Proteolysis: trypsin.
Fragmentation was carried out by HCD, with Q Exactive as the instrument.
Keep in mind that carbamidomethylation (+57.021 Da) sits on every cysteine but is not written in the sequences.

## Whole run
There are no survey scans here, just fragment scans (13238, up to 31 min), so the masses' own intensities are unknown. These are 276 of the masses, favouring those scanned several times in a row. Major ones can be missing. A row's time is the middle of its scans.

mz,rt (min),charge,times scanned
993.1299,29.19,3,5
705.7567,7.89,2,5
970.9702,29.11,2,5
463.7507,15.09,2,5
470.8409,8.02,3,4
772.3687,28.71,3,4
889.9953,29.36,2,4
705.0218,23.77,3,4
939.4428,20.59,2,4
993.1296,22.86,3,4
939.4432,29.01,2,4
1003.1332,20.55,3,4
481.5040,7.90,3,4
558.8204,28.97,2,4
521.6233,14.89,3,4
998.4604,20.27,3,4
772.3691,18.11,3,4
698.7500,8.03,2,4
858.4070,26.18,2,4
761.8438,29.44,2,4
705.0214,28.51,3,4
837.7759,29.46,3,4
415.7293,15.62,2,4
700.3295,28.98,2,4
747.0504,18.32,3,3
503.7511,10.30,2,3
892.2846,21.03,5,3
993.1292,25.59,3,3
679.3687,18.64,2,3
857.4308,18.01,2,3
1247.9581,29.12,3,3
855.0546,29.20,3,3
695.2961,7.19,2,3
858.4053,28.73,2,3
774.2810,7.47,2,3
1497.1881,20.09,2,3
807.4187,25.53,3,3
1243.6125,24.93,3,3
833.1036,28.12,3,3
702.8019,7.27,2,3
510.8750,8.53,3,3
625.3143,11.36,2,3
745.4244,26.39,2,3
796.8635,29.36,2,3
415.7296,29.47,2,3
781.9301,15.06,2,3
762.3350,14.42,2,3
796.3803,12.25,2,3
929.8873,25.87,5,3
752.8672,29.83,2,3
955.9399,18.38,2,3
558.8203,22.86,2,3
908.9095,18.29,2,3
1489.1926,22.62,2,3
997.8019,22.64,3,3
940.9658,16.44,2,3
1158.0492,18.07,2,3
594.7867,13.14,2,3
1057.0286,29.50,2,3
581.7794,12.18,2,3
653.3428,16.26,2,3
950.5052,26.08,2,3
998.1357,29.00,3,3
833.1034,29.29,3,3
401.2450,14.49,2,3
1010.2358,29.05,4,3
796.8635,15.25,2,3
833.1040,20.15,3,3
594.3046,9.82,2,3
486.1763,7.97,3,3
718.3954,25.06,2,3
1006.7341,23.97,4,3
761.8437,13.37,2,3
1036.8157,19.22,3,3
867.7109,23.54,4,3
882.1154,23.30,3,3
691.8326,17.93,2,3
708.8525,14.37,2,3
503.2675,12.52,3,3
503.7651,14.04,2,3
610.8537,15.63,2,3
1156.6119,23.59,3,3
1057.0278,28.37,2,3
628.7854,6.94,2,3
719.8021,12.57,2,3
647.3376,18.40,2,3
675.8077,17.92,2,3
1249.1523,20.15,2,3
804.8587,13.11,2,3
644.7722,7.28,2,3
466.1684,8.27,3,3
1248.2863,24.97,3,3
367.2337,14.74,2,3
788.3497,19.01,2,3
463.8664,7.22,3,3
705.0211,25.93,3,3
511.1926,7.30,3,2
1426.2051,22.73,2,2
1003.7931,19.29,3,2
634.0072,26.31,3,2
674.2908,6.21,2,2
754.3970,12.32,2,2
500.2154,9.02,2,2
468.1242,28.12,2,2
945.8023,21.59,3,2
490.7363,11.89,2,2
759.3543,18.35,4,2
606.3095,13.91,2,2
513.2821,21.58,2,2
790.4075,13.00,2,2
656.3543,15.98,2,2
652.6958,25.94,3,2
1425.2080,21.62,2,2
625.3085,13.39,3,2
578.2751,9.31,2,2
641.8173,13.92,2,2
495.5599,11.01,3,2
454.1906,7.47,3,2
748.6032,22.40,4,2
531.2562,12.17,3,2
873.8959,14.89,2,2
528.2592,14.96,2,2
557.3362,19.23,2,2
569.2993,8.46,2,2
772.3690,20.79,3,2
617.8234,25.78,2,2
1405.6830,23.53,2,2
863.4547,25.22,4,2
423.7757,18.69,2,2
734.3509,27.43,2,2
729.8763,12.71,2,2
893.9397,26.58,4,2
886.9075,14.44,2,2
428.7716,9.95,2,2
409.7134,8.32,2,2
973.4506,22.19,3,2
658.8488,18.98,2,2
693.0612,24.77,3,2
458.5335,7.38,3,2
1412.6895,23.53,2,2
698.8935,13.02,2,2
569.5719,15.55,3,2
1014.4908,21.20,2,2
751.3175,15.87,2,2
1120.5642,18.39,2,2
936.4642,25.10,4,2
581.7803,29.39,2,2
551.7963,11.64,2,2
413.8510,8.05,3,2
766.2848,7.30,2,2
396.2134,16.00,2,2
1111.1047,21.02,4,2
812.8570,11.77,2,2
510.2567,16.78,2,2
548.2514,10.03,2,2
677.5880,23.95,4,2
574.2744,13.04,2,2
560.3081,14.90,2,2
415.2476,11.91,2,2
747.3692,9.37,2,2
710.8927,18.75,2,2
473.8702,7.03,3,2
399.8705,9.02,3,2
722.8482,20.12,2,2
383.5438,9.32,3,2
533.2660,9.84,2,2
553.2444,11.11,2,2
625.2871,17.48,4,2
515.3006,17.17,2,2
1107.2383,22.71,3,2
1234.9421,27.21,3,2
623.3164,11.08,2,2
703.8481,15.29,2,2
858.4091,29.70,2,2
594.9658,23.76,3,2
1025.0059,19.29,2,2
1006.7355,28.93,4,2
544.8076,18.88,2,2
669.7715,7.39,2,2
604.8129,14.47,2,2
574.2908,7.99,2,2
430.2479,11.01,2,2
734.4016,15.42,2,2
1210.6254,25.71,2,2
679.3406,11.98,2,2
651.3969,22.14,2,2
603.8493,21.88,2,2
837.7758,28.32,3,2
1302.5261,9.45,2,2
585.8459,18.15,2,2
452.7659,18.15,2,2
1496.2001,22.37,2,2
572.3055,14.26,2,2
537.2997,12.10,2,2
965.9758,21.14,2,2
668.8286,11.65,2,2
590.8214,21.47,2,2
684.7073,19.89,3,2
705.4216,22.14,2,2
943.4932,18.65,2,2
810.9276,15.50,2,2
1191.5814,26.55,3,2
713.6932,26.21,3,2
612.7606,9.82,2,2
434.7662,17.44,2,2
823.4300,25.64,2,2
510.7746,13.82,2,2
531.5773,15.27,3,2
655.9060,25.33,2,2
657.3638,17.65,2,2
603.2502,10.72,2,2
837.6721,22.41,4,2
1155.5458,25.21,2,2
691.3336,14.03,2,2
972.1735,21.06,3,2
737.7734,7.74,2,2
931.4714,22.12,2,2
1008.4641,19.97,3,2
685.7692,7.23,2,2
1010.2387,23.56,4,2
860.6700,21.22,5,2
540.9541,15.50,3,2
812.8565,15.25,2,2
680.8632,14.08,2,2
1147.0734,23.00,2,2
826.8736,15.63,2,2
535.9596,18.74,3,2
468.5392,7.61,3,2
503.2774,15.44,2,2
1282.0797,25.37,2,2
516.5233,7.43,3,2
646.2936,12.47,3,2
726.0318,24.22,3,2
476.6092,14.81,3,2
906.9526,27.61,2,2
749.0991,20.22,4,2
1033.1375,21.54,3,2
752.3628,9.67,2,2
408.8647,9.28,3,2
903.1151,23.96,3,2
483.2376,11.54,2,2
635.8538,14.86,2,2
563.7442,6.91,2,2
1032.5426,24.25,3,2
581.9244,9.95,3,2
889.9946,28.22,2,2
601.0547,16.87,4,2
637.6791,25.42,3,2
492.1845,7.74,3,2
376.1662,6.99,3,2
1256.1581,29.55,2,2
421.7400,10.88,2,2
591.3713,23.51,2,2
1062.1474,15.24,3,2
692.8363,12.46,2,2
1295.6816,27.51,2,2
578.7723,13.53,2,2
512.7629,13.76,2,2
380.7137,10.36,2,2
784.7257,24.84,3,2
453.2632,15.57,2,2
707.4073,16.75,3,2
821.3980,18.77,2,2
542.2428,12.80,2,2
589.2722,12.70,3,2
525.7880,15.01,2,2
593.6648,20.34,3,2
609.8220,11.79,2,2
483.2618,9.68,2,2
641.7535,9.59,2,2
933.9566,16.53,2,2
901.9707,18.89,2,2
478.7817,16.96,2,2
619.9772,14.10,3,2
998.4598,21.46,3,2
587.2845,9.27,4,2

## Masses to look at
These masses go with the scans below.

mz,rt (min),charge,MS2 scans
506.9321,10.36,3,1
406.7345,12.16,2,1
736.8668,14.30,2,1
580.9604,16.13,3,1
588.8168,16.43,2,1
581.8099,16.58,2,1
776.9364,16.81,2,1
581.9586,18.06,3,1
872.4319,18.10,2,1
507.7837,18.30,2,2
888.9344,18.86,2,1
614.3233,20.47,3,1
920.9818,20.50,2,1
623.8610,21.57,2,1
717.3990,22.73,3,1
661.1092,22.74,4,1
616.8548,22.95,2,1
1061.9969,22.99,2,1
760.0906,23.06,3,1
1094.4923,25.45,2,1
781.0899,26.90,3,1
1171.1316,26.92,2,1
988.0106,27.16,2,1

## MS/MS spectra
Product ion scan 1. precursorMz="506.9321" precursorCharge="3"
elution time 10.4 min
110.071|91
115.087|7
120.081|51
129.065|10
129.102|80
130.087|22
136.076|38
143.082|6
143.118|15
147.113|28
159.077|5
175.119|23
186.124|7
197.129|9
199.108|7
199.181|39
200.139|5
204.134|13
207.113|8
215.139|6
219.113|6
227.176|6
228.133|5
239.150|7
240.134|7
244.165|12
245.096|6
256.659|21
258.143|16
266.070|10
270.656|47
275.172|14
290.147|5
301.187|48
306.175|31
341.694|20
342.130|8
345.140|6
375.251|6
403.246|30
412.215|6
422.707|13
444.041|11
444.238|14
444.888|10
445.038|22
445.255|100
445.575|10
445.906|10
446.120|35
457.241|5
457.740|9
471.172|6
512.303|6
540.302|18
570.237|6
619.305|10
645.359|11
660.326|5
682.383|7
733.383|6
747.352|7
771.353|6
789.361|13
Fragment assignments: 110.071 [imm(H)], 120.081 [b2-NH3++], 129.102 [y1-H2O], 130.087 [y1-NH3], 147.113 [y1], 239.150 [b2-NH3], 258.143 [y2-NH3], 270.656 [b4++], 275.172 [y2], 306.175 [b5++], 341.694 [b6++], 345.140 [int. TQD], 375.251 [a3], 403.246 [b3], 540.302 [b4], 619.305 [y5], 682.383 [b6]
Candidate: RVFHAAFATQDQK
Match probability: 0.99

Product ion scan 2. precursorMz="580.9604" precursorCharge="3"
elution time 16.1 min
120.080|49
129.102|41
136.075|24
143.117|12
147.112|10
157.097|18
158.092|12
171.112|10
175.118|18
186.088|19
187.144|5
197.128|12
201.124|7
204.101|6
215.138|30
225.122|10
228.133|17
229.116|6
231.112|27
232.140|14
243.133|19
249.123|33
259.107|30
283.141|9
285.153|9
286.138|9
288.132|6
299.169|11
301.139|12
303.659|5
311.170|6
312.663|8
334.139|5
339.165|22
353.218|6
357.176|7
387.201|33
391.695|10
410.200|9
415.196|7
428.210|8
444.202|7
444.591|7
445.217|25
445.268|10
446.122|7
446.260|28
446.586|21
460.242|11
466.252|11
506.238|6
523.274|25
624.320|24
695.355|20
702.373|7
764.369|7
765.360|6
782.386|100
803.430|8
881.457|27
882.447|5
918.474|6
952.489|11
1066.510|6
Fragment assignments: 120.080 [imm(F)], 129.102 [int. GV-CO], 143.117 [int. AV-CO], 157.097 [int. GV], 158.092 [y1-NH3], 171.112 [int. AV], 175.118 [y1], 186.088 [int. NA], 201.124 [int. VE-CO], 215.138 [int. EL-CO], 225.122 [int. EL-H2O], 228.133 [int. LN], 229.116 [int. VE], 232.140 [y2], 243.133 [int. EL], 249.123 [a2], 259.107 [b2-H2O], 285.153 [int. NAV], 286.138 [int. GVE], 299.169 [int. LNA], 303.659 [y6-H2O++], 312.663 [y6++], 334.139 [b3], 339.165 [int. ELN-H2O], 357.176 [int. ELN], 391.695 [y8++], 415.196 [b4-H2O], 428.210 [int. ELNA], 466.252 [y4], 523.274 [y5], 624.320 [y6], 695.355 [y7], 765.360 [y8-NH3], 782.386 [y8], 881.457 [y9], 952.489 [y10]
Candidate: EFGVELNAVSATGPHGR
Match probability: 0.99

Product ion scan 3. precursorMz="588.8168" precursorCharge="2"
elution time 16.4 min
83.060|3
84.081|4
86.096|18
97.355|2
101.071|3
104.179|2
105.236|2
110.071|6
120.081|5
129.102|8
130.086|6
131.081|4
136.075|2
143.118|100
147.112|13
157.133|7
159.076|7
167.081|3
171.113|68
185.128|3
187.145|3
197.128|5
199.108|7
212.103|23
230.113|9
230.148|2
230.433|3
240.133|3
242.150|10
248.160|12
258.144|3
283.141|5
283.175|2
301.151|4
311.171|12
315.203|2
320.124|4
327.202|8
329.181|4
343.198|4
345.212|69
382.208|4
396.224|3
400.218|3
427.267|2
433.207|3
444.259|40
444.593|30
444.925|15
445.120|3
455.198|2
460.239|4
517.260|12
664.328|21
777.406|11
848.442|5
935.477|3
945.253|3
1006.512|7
Fragment assignments: no ion series assigned
Candidate: unidentified

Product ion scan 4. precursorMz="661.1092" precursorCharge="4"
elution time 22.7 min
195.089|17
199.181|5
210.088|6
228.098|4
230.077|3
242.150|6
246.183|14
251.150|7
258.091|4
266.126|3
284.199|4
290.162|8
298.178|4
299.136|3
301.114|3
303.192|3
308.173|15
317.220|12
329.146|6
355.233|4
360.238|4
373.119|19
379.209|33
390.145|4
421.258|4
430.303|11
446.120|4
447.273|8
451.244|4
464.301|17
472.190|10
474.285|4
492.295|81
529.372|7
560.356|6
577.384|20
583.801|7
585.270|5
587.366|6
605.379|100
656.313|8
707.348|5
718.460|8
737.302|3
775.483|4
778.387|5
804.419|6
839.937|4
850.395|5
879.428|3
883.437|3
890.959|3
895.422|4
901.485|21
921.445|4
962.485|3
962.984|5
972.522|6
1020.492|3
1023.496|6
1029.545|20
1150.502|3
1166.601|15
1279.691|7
Fragment assignments: 195.089 [b2], 230.077 [int. ND], 242.150 [int. GLA], 246.183 [y2], 251.150 [int. LH], 258.091 [int. PC], 266.126 [int. HGA], 284.199 [int. LLG], 290.162 [b3-H2O], 301.114 [int. AND], 303.192 [b6++], 308.173 [b3], 317.220 [y3], 329.146 [int. NDV], 355.233 [int. GLAL], 373.119 [int. PCD], 379.209 [b4], 430.303 [y4], 451.244 [y8++], 464.301 [a5], 472.190 [int. PCDV], 474.285 [b5-H2O], 492.295 [b5], 529.372 [y5], 577.384 [a6], 583.801 [y11++], 585.270 [int. PCDVL], 587.366 [b6-H2O], 605.379 [b6], 656.313 [int. PCDVLA], 718.460 [b7], 775.483 [b8], 839.937 [y16++], 901.485 [y8], 962.485 [y19++], 962.984 [y19++ 13C], 972.522 [y9], 1029.545 [y10], 1166.601 [y11], 1279.691 [y12]
Candidate: HGLALLLGSTANDVLHGAPCDVLAVK
Match probability: 0.99

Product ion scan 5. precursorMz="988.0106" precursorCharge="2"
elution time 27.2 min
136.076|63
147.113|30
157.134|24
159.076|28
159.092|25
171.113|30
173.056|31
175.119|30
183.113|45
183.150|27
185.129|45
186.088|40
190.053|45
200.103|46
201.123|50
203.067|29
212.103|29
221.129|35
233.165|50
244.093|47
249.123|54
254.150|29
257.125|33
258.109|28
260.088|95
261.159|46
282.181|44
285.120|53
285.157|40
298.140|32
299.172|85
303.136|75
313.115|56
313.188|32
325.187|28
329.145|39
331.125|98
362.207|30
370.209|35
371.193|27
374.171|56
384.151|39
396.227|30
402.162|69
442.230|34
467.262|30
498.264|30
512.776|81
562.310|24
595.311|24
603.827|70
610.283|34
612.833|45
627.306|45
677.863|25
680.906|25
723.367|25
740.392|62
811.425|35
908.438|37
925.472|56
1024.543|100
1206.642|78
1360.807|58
Fragment assignments: 171.113 [b2], 200.103 [y3-H2O], 244.093 [int. DGA], 257.125 [int. GQA], 260.088 [int. SDG], 285.157 [int. ANV], 299.172 [b3], 313.188 [int. NVV], 329.145 [int. AQE], 331.125 [int. ASDG], 362.207 [int. TFL], 370.209 [b4], 371.193 [int. QEI], 402.162 [y5-H2O], 442.230 [int. AQEI], 498.264 [b5], 610.283 [b6-NH3], 627.306 [b6], 723.367 [b7-NH3], 740.392 [b7], 811.425 [b8], 908.438 [b9-NH3], 925.472 [b9], 1024.543 [b10], 1206.642 [b12-H2O]
Candidate: LGQAQEIANVVTFLASDGAA
Match probability: 0.90

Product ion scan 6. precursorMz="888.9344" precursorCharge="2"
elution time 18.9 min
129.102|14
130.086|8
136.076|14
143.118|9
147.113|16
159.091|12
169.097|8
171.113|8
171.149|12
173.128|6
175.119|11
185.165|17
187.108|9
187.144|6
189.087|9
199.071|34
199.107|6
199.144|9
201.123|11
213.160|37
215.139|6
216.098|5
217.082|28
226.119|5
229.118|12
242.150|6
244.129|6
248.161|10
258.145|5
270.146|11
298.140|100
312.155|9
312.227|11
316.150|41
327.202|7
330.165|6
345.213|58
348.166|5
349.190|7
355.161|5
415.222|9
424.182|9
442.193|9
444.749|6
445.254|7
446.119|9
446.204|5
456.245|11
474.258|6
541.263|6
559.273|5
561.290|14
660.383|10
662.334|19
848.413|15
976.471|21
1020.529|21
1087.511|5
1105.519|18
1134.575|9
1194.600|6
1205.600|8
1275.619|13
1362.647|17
Fragment assignments: 129.102 [y1-H2O], 130.086 [y1-NH3], 143.118 [int. GI-CO], 147.113 [y1], 159.091 [imm(W)], 169.097 [int. VS-H2O], 171.113 [int. GI], 171.149 [int. VV-CO], 173.128 [int. TV-CO], 187.108 [int. VS], 189.087 [a2], 199.071 [b2-H2O], 199.107 [int. PT], 199.144 [int. VV], 201.123 [int. TV], 217.082 [b2], 226.119 [int. VSG-H2O], 244.129 [int. VSG], 248.161 [y2], 258.145 [int. SGI], 298.140 [b3-H2O], 316.150 [b3], 327.202 [y3-H2O], 345.213 [y3], 415.222 [b4], 446.204 [int. AWTS], 456.245 [y4-H2O], 474.258 [y4], 541.263 [b6-H2O], 559.273 [b6], 561.290 [y5], 662.334 [y6], 848.413 [y7], 976.471 [y9], 1087.511 [y10-H2O], 1105.519 [y10], 1275.619 [y12], 1362.647 [y13]
Candidate: DTVVSGIEGAWTSEPTK
Match probability: 0.99

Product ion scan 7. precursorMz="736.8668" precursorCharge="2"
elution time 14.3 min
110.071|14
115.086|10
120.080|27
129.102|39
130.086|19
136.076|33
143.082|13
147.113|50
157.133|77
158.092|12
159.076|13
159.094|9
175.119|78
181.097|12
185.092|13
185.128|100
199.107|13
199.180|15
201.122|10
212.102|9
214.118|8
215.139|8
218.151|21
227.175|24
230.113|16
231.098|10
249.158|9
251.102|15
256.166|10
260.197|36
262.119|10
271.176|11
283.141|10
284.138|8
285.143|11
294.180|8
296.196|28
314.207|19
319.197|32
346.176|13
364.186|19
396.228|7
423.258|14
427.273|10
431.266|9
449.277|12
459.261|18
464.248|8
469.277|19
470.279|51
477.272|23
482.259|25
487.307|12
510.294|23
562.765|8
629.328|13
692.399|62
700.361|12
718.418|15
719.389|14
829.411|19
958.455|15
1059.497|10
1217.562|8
Fragment assignments: 120.080 [imm(F)], 129.102 [y1-H2O], 130.086 [y1-NH3], 136.076 [imm(Y)], 147.113 [y1], 157.133 [a2], 185.128 [b2], 201.122 [y2-NH3], 212.102 [int. AGT-H2O], 218.151 [y2], 230.113 [int. AGT], 256.166 [b3], 319.197 [y3], 396.228 [b5-H2O], 464.248 [y4-H2O], 482.259 [y4], 629.328 [y5], 700.361 [y6], 829.411 [y7], 958.455 [y8], 1059.497 [y9], 1217.562 [y11]
Candidate: LAAGTTEEAFYTAK
Match probability: 0.99

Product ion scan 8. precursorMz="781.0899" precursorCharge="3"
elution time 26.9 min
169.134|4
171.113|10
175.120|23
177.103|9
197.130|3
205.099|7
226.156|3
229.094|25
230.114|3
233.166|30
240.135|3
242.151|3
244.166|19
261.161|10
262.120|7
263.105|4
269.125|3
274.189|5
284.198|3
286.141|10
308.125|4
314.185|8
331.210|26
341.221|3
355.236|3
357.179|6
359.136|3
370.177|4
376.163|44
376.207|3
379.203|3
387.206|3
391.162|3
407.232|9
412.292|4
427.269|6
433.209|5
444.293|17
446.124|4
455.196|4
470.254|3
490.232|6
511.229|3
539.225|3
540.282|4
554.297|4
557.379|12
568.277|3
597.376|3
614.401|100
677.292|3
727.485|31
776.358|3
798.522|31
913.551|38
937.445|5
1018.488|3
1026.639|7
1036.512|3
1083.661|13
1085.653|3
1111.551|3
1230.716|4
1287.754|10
Fragment assignments: 171.113 [int. GL], 175.120 [y1], 177.103 [int. GF-CO], 205.099 [int. GF], 230.114 [int. TQ], 233.166 [a2], 242.151 [int. AIG], 261.161 [b2], 262.120 [int. GFG], 274.189 [y2], 284.198 [int. IGL], 286.141 [int. GLD], 308.125 [int. SGY], 314.185 [y3-NH3], 331.210 [y3], 341.221 [int. GLLG], 355.236 [int. AIGL], 357.179 [int. GLDA], 387.206 [b4-H2O], 427.269 [y4-NH3], 433.209 [int. FGLD], 444.293 [y4], 540.282 [a5], 557.379 [y5], 568.277 [b5], 597.376 [y6-NH3], 614.401 [y6], 727.485 [y7], 798.522 [y8], 913.551 [y9], 937.445 [b9-H2O], 1026.639 [y10], 1036.512 [b10-H2O], 1083.661 [y11], 1111.551 [b11], 1230.716 [y12], 1287.754 [y13]
Candidate: FISGYTQGTVGFGLDAIGLLGVR
Match probability: 0.99

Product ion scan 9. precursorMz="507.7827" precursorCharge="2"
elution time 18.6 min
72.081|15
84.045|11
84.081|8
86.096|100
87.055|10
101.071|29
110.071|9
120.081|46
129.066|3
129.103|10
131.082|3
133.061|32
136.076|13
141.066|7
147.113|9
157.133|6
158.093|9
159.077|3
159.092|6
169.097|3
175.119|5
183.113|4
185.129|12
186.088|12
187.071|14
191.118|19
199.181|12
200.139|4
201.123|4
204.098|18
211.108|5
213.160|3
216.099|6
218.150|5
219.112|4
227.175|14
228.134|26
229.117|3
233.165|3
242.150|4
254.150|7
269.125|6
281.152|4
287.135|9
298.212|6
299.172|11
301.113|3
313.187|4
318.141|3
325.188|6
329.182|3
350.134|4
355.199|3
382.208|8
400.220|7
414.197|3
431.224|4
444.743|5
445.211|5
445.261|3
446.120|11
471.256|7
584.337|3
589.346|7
Fragment assignments: 84.045 [imm(Q-NH3)], 86.096 [imm(L/I)], 87.055 [imm(N)], 101.071 [imm(Q)], 131.082 [a2], 133.061 [y1], 141.066 [b2-H2O], 159.077 [b2], 186.088 [y2-H2O], 187.071 [y2-NH3], 204.098 [y2], 269.125 [b3-H2O], 287.135 [b3], 298.212 [int. LAI], 299.172 [int. LNA], 301.113 [y3-NH3], 313.187 [int. QLA], 318.141 [y3], 329.182 [int. SQL], 382.208 [b4-H2O], 400.220 [b4], 414.197 [y4-NH3], 431.224 [y4], 471.256 [b5], 584.337 [b6]
Candidate: ASQLAILNAN
Match probability: 0.99

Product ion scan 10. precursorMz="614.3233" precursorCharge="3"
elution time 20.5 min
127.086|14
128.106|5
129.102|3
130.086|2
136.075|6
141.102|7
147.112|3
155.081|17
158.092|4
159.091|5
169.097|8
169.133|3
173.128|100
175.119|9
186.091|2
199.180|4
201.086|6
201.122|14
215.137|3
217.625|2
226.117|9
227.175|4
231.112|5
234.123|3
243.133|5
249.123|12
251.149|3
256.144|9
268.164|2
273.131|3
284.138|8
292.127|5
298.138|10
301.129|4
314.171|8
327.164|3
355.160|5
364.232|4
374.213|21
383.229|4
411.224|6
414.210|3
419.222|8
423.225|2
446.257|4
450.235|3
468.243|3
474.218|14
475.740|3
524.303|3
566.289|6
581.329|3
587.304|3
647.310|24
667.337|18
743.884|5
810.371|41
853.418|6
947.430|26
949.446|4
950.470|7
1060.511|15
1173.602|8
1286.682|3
Fragment assignments: 127.086 [int. GP-CO], 136.075 [imm(Y)], 141.102 [int. PA-CO], 155.081 [int. GP], 158.092 [y1-NH3], 169.097 [int. PA], 173.128 [a2], 175.119 [y1], 199.180 [int. LL-CO], 201.086 [int. AE], 201.122 [b2], 215.137 [int. EL-CO], 226.117 [int. GPA], 227.175 [int. LL], 243.133 [int. EL], 251.149 [int. LH], 268.164 [int. LGP], 273.131 [int. HY-CO], 298.138 [int. PAE], 301.129 [int. HY], 314.171 [int. AEL], 355.160 [int. GPAE], 364.232 [int. LLH], 374.213 [y3], 411.224 [int. PAEL], 414.210 [int. LHY], 474.218 [y8++], 524.303 [int. PAELL], 587.304 [y10++], 647.310 [y6], 743.884 [y13++], 810.371 [y7], 947.430 [y8], 1060.511 [y9], 1173.602 [y10], 1286.682 [y11]
Candidate: SLGPAELLLHYGTDAQR
Match probability: 0.99

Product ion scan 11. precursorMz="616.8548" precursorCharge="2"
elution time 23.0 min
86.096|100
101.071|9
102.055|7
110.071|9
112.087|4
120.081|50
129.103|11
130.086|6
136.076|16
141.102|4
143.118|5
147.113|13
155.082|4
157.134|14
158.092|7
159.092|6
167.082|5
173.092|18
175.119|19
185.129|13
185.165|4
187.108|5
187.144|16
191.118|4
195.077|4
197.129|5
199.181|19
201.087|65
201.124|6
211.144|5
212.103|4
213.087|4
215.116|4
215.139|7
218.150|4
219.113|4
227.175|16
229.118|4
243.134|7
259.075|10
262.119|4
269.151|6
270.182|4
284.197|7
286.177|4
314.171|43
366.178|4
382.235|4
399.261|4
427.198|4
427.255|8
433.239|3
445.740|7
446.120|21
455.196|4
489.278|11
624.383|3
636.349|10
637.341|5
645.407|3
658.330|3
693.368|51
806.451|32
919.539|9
Fragment assignments: 86.096 [imm(L/I)], 102.055 [imm(E)], 112.087 [imm(R-NH3)], 120.081 [imm(F)], 158.092 [y1-NH3], 173.092 [a2], 175.119 [y1], 199.181 [int. LL-CO], 201.087 [b2], 201.124 [int. SL], 215.116 [y2-NH3], 215.139 [int. EL-CO], 227.175 [int. LL], 243.134 [int. EL], 262.119 [int. GFG], 284.197 [int. LLG], 286.177 [a3], 314.171 [b3], 399.261 [a4], 427.255 [b4], 489.278 [y5], 636.349 [y6], 693.368 [y7], 806.451 [y8], 919.539 [y9]
Candidate: AELLLGFGSLGR
Match probability: 0.99

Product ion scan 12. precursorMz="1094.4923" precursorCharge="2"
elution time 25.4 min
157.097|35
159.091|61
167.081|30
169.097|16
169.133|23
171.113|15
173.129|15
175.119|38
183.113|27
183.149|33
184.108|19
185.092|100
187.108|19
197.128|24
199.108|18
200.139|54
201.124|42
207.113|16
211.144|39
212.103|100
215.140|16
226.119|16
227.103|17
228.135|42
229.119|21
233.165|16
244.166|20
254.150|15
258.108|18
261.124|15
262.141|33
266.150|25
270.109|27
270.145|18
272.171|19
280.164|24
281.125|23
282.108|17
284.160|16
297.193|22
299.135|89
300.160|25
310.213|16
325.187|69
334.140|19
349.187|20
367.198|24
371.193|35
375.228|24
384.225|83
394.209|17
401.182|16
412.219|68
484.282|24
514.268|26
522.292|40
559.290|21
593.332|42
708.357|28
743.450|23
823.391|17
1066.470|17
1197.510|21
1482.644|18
Fragment assignments: 157.097 [a2], 167.081 [b2-H2O], 185.092 [b2], 262.141 [y2], 281.125 [b3-H2O], 282.108 [b3-NH3], 299.135 [b3], 325.187 [int. PNI], 334.140 [int. FAD], 375.228 [y3], 384.225 [a4], 394.209 [b4-H2O], 412.219 [b4], 522.292 [y4], 559.290 [b5], 593.332 [y5], 708.357 [y6], 823.391 [y7], 1066.470 [y9], 1197.510 [y10], 1482.644 [y13]
Candidate: SPNIFFADVMNEDDAFLDK
Match probability: 0.90

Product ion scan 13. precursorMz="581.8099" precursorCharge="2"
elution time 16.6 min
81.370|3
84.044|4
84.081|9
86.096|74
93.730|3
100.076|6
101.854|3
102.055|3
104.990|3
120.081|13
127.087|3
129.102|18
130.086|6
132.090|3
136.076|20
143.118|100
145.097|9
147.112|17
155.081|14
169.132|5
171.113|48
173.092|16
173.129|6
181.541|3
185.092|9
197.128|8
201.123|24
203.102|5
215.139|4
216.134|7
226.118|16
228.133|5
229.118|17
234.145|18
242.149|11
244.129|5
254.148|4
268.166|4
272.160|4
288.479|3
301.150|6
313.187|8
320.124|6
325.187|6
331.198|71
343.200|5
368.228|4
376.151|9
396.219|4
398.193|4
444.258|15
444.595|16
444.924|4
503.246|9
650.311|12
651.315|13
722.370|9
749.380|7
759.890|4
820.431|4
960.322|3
Fragment assignments: 84.081 [imm(K-NH3)], 86.096 [imm(L/I)], 120.081 [imm(F)], 129.102 [y1-H2O], 130.086 [y1-NH3], 143.118 [a2], 145.097 [int. AT-CO], 147.112 [y1], 155.081 [int. AT-H2O], 171.113 [b2], 173.092 [int. AT], 185.092 [int. PS], 216.134 [y2-H2O], 226.118 [int. ATA-H2O], 234.145 [y2], 242.149 [b3], 244.129 [int. ATA], 254.148 [int. TAV-H2O], 272.160 [int. TAV], 313.187 [y3-H2O], 320.124 [int. FGD], 325.187 [b4-H2O], 331.198 [y3], 343.200 [b4], 396.219 [b5-H2O], 503.246 [y5], 650.311 [y6], 749.380 [y7], 820.431 [y8]
Candidate: GIATAVFGDPSK
Match probability: 0.99

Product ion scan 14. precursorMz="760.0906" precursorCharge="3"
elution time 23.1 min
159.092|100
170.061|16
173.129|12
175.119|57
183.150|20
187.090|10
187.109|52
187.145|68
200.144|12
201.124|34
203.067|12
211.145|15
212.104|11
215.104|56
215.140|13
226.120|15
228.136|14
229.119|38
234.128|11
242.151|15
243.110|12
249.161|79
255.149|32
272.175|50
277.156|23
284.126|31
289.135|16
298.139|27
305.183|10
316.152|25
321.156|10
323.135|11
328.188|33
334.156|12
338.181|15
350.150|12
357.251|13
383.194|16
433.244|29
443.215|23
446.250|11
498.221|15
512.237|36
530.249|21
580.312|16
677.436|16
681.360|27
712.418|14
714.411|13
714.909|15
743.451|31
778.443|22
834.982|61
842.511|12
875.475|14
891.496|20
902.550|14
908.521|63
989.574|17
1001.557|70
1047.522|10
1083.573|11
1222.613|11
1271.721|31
Fragment assignments: 159.092 [imm(W)], 175.119 [y1], 249.161 [a2], 277.156 [b2], 321.156 [y2-NH3], 338.181 [y2], 677.436 [y5], 714.411 [y12++], 714.909 [y12++ 13C], 778.443 [y13++], 834.982 [y14++], 902.550 [y7], 908.521 [y15++], 989.574 [y8], 1001.557 [y16++], 1271.721 [y11]
Candidate: LYWFLQRPGQSPQLLIYR
Match probability: 0.99

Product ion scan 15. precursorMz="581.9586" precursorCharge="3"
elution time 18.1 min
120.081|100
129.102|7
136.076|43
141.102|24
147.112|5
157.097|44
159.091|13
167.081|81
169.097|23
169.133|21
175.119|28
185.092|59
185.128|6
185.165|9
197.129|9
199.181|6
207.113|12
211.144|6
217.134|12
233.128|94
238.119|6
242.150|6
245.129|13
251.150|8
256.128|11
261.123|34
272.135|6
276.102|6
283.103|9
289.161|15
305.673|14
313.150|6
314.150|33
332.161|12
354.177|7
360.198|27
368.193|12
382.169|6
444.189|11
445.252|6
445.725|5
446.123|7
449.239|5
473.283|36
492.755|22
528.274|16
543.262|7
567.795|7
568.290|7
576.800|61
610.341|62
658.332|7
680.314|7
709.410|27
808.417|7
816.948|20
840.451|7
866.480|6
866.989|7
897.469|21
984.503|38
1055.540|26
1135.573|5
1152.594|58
Fragment assignments: 120.081 [imm(F)], 136.076 [imm(Y)], 141.102 [int. PA-CO], 157.097 [a2], 167.081 [b2-H2O], 169.097 [int. PA], 175.119 [y1], 185.092 [b2], 185.128 [int. LA], 217.134 [int. FP-CO], 233.128 [int. PY-CO], 238.119 [int. PAS-H2O], 245.129 [int. FP], 251.150 [int. HL], 256.128 [int. PAS], 261.123 [int. PY], 272.135 [y2-NH3], 276.102 [int. SGM], 289.161 [y2], 305.673 [y5++], 313.150 [int. PASG], 314.150 [b3-H2O], 332.161 [b3], 360.198 [y3], 444.189 [int. PASGM], 449.239 [y8++], 473.283 [y4], 492.755 [y9++], 528.274 [y10++], 543.262 [int. PASGMV], 567.795 [y11-H2O++], 568.290 [y11-NH3++], 576.800 [y11++], 610.341 [y5], 658.332 [y12++], 709.410 [y6], 840.451 [y7], 897.469 [y8], 984.503 [y9], 1055.540 [y10], 1135.573 [y11-NH3], 1152.594 [y11]
Candidate: PSFPYPASGMVHLANR
Match probability: 0.99

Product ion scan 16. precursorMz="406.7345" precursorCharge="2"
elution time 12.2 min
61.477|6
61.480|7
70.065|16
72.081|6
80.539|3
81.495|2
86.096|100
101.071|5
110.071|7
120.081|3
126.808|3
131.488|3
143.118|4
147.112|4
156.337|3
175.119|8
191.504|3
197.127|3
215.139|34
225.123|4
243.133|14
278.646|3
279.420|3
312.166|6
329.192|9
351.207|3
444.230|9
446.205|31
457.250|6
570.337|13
Fragment assignments: 70.065 [imm(P)], 86.096 [imm(L/I)], 101.071 [imm(Q)], 175.119 [y1], 215.139 [a2], 225.123 [b2-H2O], 243.133 [b2], 312.166 [y3-NH3], 329.192 [y3], 457.250 [y4], 570.337 [y5]
Candidate: LELQGPR
Match probability: 0.70
Other possibilities: another sequence or form, 0.30

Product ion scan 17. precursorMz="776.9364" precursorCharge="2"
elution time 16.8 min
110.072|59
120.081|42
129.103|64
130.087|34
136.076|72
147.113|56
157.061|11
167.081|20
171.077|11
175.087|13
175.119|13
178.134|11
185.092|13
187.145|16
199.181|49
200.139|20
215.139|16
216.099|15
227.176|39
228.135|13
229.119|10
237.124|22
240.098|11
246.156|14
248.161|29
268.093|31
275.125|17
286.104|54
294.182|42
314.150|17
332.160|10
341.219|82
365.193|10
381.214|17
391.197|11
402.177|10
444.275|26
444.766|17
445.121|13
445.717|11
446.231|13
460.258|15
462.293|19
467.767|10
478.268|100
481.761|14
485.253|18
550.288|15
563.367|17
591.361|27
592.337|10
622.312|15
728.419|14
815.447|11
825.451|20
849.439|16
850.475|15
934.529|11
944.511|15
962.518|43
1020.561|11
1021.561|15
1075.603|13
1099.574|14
Fragment assignments: 110.072 [imm(H)], 120.081 [imm(F)], 129.103 [y1-H2O], 130.087 [y1-NH3], 147.113 [y1], 167.081 [int. PS-H2O], 185.092 [int. PS], 199.181 [a2], 200.139 [int. IN-CO], 227.176 [b2], 228.135 [int. IN], 275.125 [int. HH], 294.182 [y2], 314.150 [int. PSF-H2O], 332.160 [int. PSF], 341.219 [b3], 365.193 [int. NIH], 381.214 [y3], 460.258 [y4-H2O], 478.268 [y4], 481.761 [b8++], 485.253 [int. HSFL], 550.288 [y9++], 563.367 [a5], 591.361 [b5], 728.419 [b6], 815.447 [b7], 825.451 [y7], 934.529 [a8], 944.511 [b8-H2O], 962.518 [b8], 1075.603 [b9], 1099.574 [y9]
Candidate: IINIHHSFLPSFK
Match probability: 0.99

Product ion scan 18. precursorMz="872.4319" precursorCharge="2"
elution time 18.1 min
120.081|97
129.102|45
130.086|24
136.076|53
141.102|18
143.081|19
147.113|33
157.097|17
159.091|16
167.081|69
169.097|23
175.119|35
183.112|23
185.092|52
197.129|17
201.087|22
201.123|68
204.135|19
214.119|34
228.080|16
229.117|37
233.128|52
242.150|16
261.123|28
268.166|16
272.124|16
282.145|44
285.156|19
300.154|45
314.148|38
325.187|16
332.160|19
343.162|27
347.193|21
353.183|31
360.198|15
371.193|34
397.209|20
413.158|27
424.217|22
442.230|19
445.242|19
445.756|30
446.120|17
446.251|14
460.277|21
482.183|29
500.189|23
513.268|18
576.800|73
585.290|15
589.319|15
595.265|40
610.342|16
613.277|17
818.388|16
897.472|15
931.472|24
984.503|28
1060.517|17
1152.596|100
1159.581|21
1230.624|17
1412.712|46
Same neutral mass as scan 15, at another charge and at about the same time. The peaks in common include scan 15's b3, y1, y3, y5, y8, y9, y11 and y11++.
Fragment assignments: 120.081 [imm(F)], 136.076 [imm(Y)], 157.097 [a2], 167.081 [b2-H2O], 175.119 [y1], 185.092 [b2], 314.148 [b3-H2O], 332.160 [b3], 360.198 [y3], 576.800 [y11++], 610.342 [y5], 897.472 [y8], 984.503 [y9], 1152.596 [y11], 1412.712 [y13]
Candidate: PSFPYPASGMVHLANR
Match probability: 0.99

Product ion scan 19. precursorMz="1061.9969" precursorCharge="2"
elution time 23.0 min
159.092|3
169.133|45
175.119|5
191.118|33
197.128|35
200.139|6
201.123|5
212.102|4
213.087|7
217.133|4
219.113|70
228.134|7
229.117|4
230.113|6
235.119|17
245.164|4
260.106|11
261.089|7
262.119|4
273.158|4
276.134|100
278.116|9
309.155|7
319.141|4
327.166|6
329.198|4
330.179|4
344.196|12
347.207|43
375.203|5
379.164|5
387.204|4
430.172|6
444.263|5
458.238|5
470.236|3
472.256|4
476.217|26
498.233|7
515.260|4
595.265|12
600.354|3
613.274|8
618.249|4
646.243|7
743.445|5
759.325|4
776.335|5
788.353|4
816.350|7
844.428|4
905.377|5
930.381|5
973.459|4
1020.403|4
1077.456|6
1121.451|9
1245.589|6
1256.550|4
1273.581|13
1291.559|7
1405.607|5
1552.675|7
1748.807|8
Fragment assignments: 169.133 [int. VP-CO], 191.118 [a2], 197.128 [int. VP], 212.102 [int. TQ-H2O], 219.113 [b2], 228.134 [int. AGV], 230.113 [int. TQ], 235.119 [int. HP], 260.106 [y2-H2O], 261.089 [y2-NH3], 262.119 [int. FN], 276.134 [b3], 278.116 [y2], 309.155 [int. PTQ-H2O], 319.141 [int. FNG], 327.166 [int. PTQ], 344.196 [int. PVF], 347.207 [a4], 375.203 [b4], 379.164 [y3], 430.172 [int. EYH], 444.263 [a5], 458.238 [int. PVFN], 472.256 [b5], 476.217 [y4], 515.260 [int. PVFNG], 595.265 [y5-H2O], 613.274 [y5], 759.325 [y6-NH3], 776.335 [y6], 905.377 [y7], 1020.403 [y8], 1121.451 [y9], 1291.559 [y11], 1405.607 [y12], 1552.675 [y13], 1748.807 [y15]
Candidate: FAGVPVFNGLTDEYHPTQM
Match probability: 0.99

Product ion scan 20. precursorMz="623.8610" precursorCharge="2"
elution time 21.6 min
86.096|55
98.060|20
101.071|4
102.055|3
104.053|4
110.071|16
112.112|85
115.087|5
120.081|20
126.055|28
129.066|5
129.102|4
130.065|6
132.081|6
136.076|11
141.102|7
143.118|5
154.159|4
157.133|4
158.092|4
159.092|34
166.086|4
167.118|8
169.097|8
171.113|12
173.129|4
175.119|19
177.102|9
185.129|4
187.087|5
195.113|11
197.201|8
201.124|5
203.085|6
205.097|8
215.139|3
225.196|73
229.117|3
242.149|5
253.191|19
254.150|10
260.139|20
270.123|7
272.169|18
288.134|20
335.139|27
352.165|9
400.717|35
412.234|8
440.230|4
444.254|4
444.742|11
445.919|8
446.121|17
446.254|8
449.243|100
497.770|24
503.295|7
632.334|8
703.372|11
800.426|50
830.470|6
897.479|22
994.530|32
Fragment assignments: 86.096 [imm(L/I)], 101.071 [imm(Q)], 102.055 [imm(E)], 120.081 [imm(F)], 158.092 [y1-NH3], 175.119 [y1], 177.102 [a2], 187.087 [b2-H2O], 205.097 [b2], 830.470 [y7]
Candidate: GFVLTQLELAR
Match probability: 0.50
Other possibilities: another sequence or form, 0.50

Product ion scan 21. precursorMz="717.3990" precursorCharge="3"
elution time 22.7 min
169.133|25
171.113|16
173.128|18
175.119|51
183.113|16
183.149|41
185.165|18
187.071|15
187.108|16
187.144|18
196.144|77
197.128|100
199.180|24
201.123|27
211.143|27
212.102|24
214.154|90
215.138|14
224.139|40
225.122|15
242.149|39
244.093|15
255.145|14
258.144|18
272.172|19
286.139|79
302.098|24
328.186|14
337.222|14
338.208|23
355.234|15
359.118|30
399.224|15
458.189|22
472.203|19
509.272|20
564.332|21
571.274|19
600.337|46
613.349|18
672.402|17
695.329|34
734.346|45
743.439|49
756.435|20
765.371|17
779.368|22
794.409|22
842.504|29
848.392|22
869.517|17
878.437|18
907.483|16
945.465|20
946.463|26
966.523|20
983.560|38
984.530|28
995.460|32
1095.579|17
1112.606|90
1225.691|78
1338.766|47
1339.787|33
Fragment assignments: 212.102 [int. PGG], 214.154 [a2], 224.139 [b2-H2O], 225.122 [b2-NH3], 242.149 [b2], 244.093 [int. GDA], 258.144 [y2-H2O], 286.139 [int. LGD], 302.098 [int. DAD], 328.186 [int. DVL], 337.222 [b3-H2O], 338.208 [b3-NH3], 355.234 [b3], 359.118 [int. GDAD], 399.224 [int. LLGD], 509.272 [b5-H2O], 600.337 [y6], 613.349 [y11++], 695.329 [b7-H2O], 756.435 [y7], 794.409 [b8-H2O], 869.517 [y8], 907.483 [b9-H2O], 966.523 [y9-NH3], 983.560 [y9], 1095.579 [y10-NH3], 1112.606 [y10], 1225.691 [y11], 1338.766 [y12]
Candidate: QLLGDADVLIENLRPGGLEK
Match probability: 0.90

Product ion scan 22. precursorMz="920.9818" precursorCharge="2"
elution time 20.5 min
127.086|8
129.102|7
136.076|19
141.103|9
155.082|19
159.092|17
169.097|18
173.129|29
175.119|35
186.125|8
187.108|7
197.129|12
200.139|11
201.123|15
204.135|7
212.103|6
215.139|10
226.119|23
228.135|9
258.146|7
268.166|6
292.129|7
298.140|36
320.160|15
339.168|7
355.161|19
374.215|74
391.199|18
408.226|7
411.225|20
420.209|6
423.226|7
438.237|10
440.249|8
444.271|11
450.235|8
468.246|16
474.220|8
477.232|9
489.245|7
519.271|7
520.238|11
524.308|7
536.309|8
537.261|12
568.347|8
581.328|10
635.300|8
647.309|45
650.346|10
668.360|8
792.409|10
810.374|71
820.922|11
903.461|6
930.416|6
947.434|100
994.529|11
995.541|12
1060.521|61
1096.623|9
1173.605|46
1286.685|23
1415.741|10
The same neutral mass as scan 10, at another charge and at about the same time. Recurring here: scan 10's y3, y6, y7, y8, y8++, y9, y10 and y11.
Fragment assignments: 127.086 [int. GP-CO], 136.076 [imm(Y)], 141.103 [int. PA-CO], 155.082 [int. GP], 169.097 [int. PA], 173.129 [a2], 175.119 [y1], 201.123 [b2], 226.119 [int. GPA], 258.146 [b3], 268.166 [int. LGP], 298.140 [int. PAE], 355.161 [int. GPAE], 374.215 [y3], 408.226 [b5-H2O], 411.225 [int. PAEL], 474.220 [y8++], 489.245 [y4], 524.308 [int. PAELL], 537.261 [b6-H2O], 647.309 [y6], 650.346 [b7-H2O], 668.360 [b7], 792.409 [y14++], 810.374 [y7], 820.922 [y15++], 930.416 [y8-NH3], 947.434 [y8], 1060.521 [y9], 1173.605 [y10], 1286.685 [y11], 1415.741 [y12]
Candidate: SLGPAELLLHYGTDAQR
Match probability: 0.99

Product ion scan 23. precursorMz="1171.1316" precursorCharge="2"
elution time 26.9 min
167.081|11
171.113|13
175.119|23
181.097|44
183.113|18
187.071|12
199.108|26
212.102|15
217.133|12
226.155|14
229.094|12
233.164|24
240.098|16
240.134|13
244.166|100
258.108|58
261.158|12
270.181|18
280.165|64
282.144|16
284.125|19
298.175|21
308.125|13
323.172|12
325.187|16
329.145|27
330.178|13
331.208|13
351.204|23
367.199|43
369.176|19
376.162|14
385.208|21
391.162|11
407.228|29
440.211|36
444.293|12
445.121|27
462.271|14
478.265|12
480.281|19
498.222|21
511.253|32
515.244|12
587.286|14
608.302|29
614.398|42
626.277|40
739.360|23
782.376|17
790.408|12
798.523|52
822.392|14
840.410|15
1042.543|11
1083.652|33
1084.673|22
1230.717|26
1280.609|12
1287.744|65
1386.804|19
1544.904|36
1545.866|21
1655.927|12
Same neutral mass as scan 8, in a different charge state and at about the same time. Recurring here: that scan's y1, y3, y4, y6, y8, y11, y12 and y13.
Fragment assignments: 175.119 [y1], 233.164 [a2], 261.158 [b2], 270.181 [int. LGV], 308.125 [int. SGY], 330.178 [b3-H2O], 331.208 [y3], 444.293 [y4], 614.398 [y6], 798.523 [y8], 1083.652 [y11], 1230.717 [y12], 1287.744 [y13], 1386.804 [y14], 1655.927 [y17-NH3]
Candidate: FISGYTQGTVGFGLDAIGLLGVR
Match probability: 0.99

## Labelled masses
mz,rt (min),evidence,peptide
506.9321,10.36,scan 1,RVFHAAFATQDQK
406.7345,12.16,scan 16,LELQGPR (uncertain)
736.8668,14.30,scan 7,LAAGTTEEAFYTAK
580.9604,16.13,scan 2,EFGVELNAVSATGPHGR
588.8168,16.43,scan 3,unknown
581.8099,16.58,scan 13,GIATAVFGDPSK
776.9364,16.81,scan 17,IINIHHSFLPSFK
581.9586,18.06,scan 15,PSFPYPASGMVHLANR
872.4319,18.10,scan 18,PSFPYPASGMVHLANR
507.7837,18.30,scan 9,ASQLAILNAN
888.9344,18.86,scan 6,DTVVSGIEGAWTSEPTK
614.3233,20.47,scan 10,SLGPAELLLHYGTDAQR
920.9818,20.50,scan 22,SLGPAELLLHYGTDAQR
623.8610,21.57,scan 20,GFVLTQLELAR (uncertain)
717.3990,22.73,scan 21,QLLGDADVLIENLRPGGLEK
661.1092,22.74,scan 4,HGLALLLGSTANDVLHGAPCDVLAVK
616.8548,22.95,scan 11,AELLLGFGSLGR
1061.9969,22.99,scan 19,FAGVPVFNGLTDEYHPTQM
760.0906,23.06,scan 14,LYWFLQRPGQSPQLLIYR
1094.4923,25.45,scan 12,SPNIFFADVMNEDDAFLDK
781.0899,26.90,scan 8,FISGYTQGTVGFGLDAIGLLGVR
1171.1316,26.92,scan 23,FISGYTQGTVGFGLDAIGLLGVR
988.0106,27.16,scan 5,LGQAQEIANVVTFLASDGAA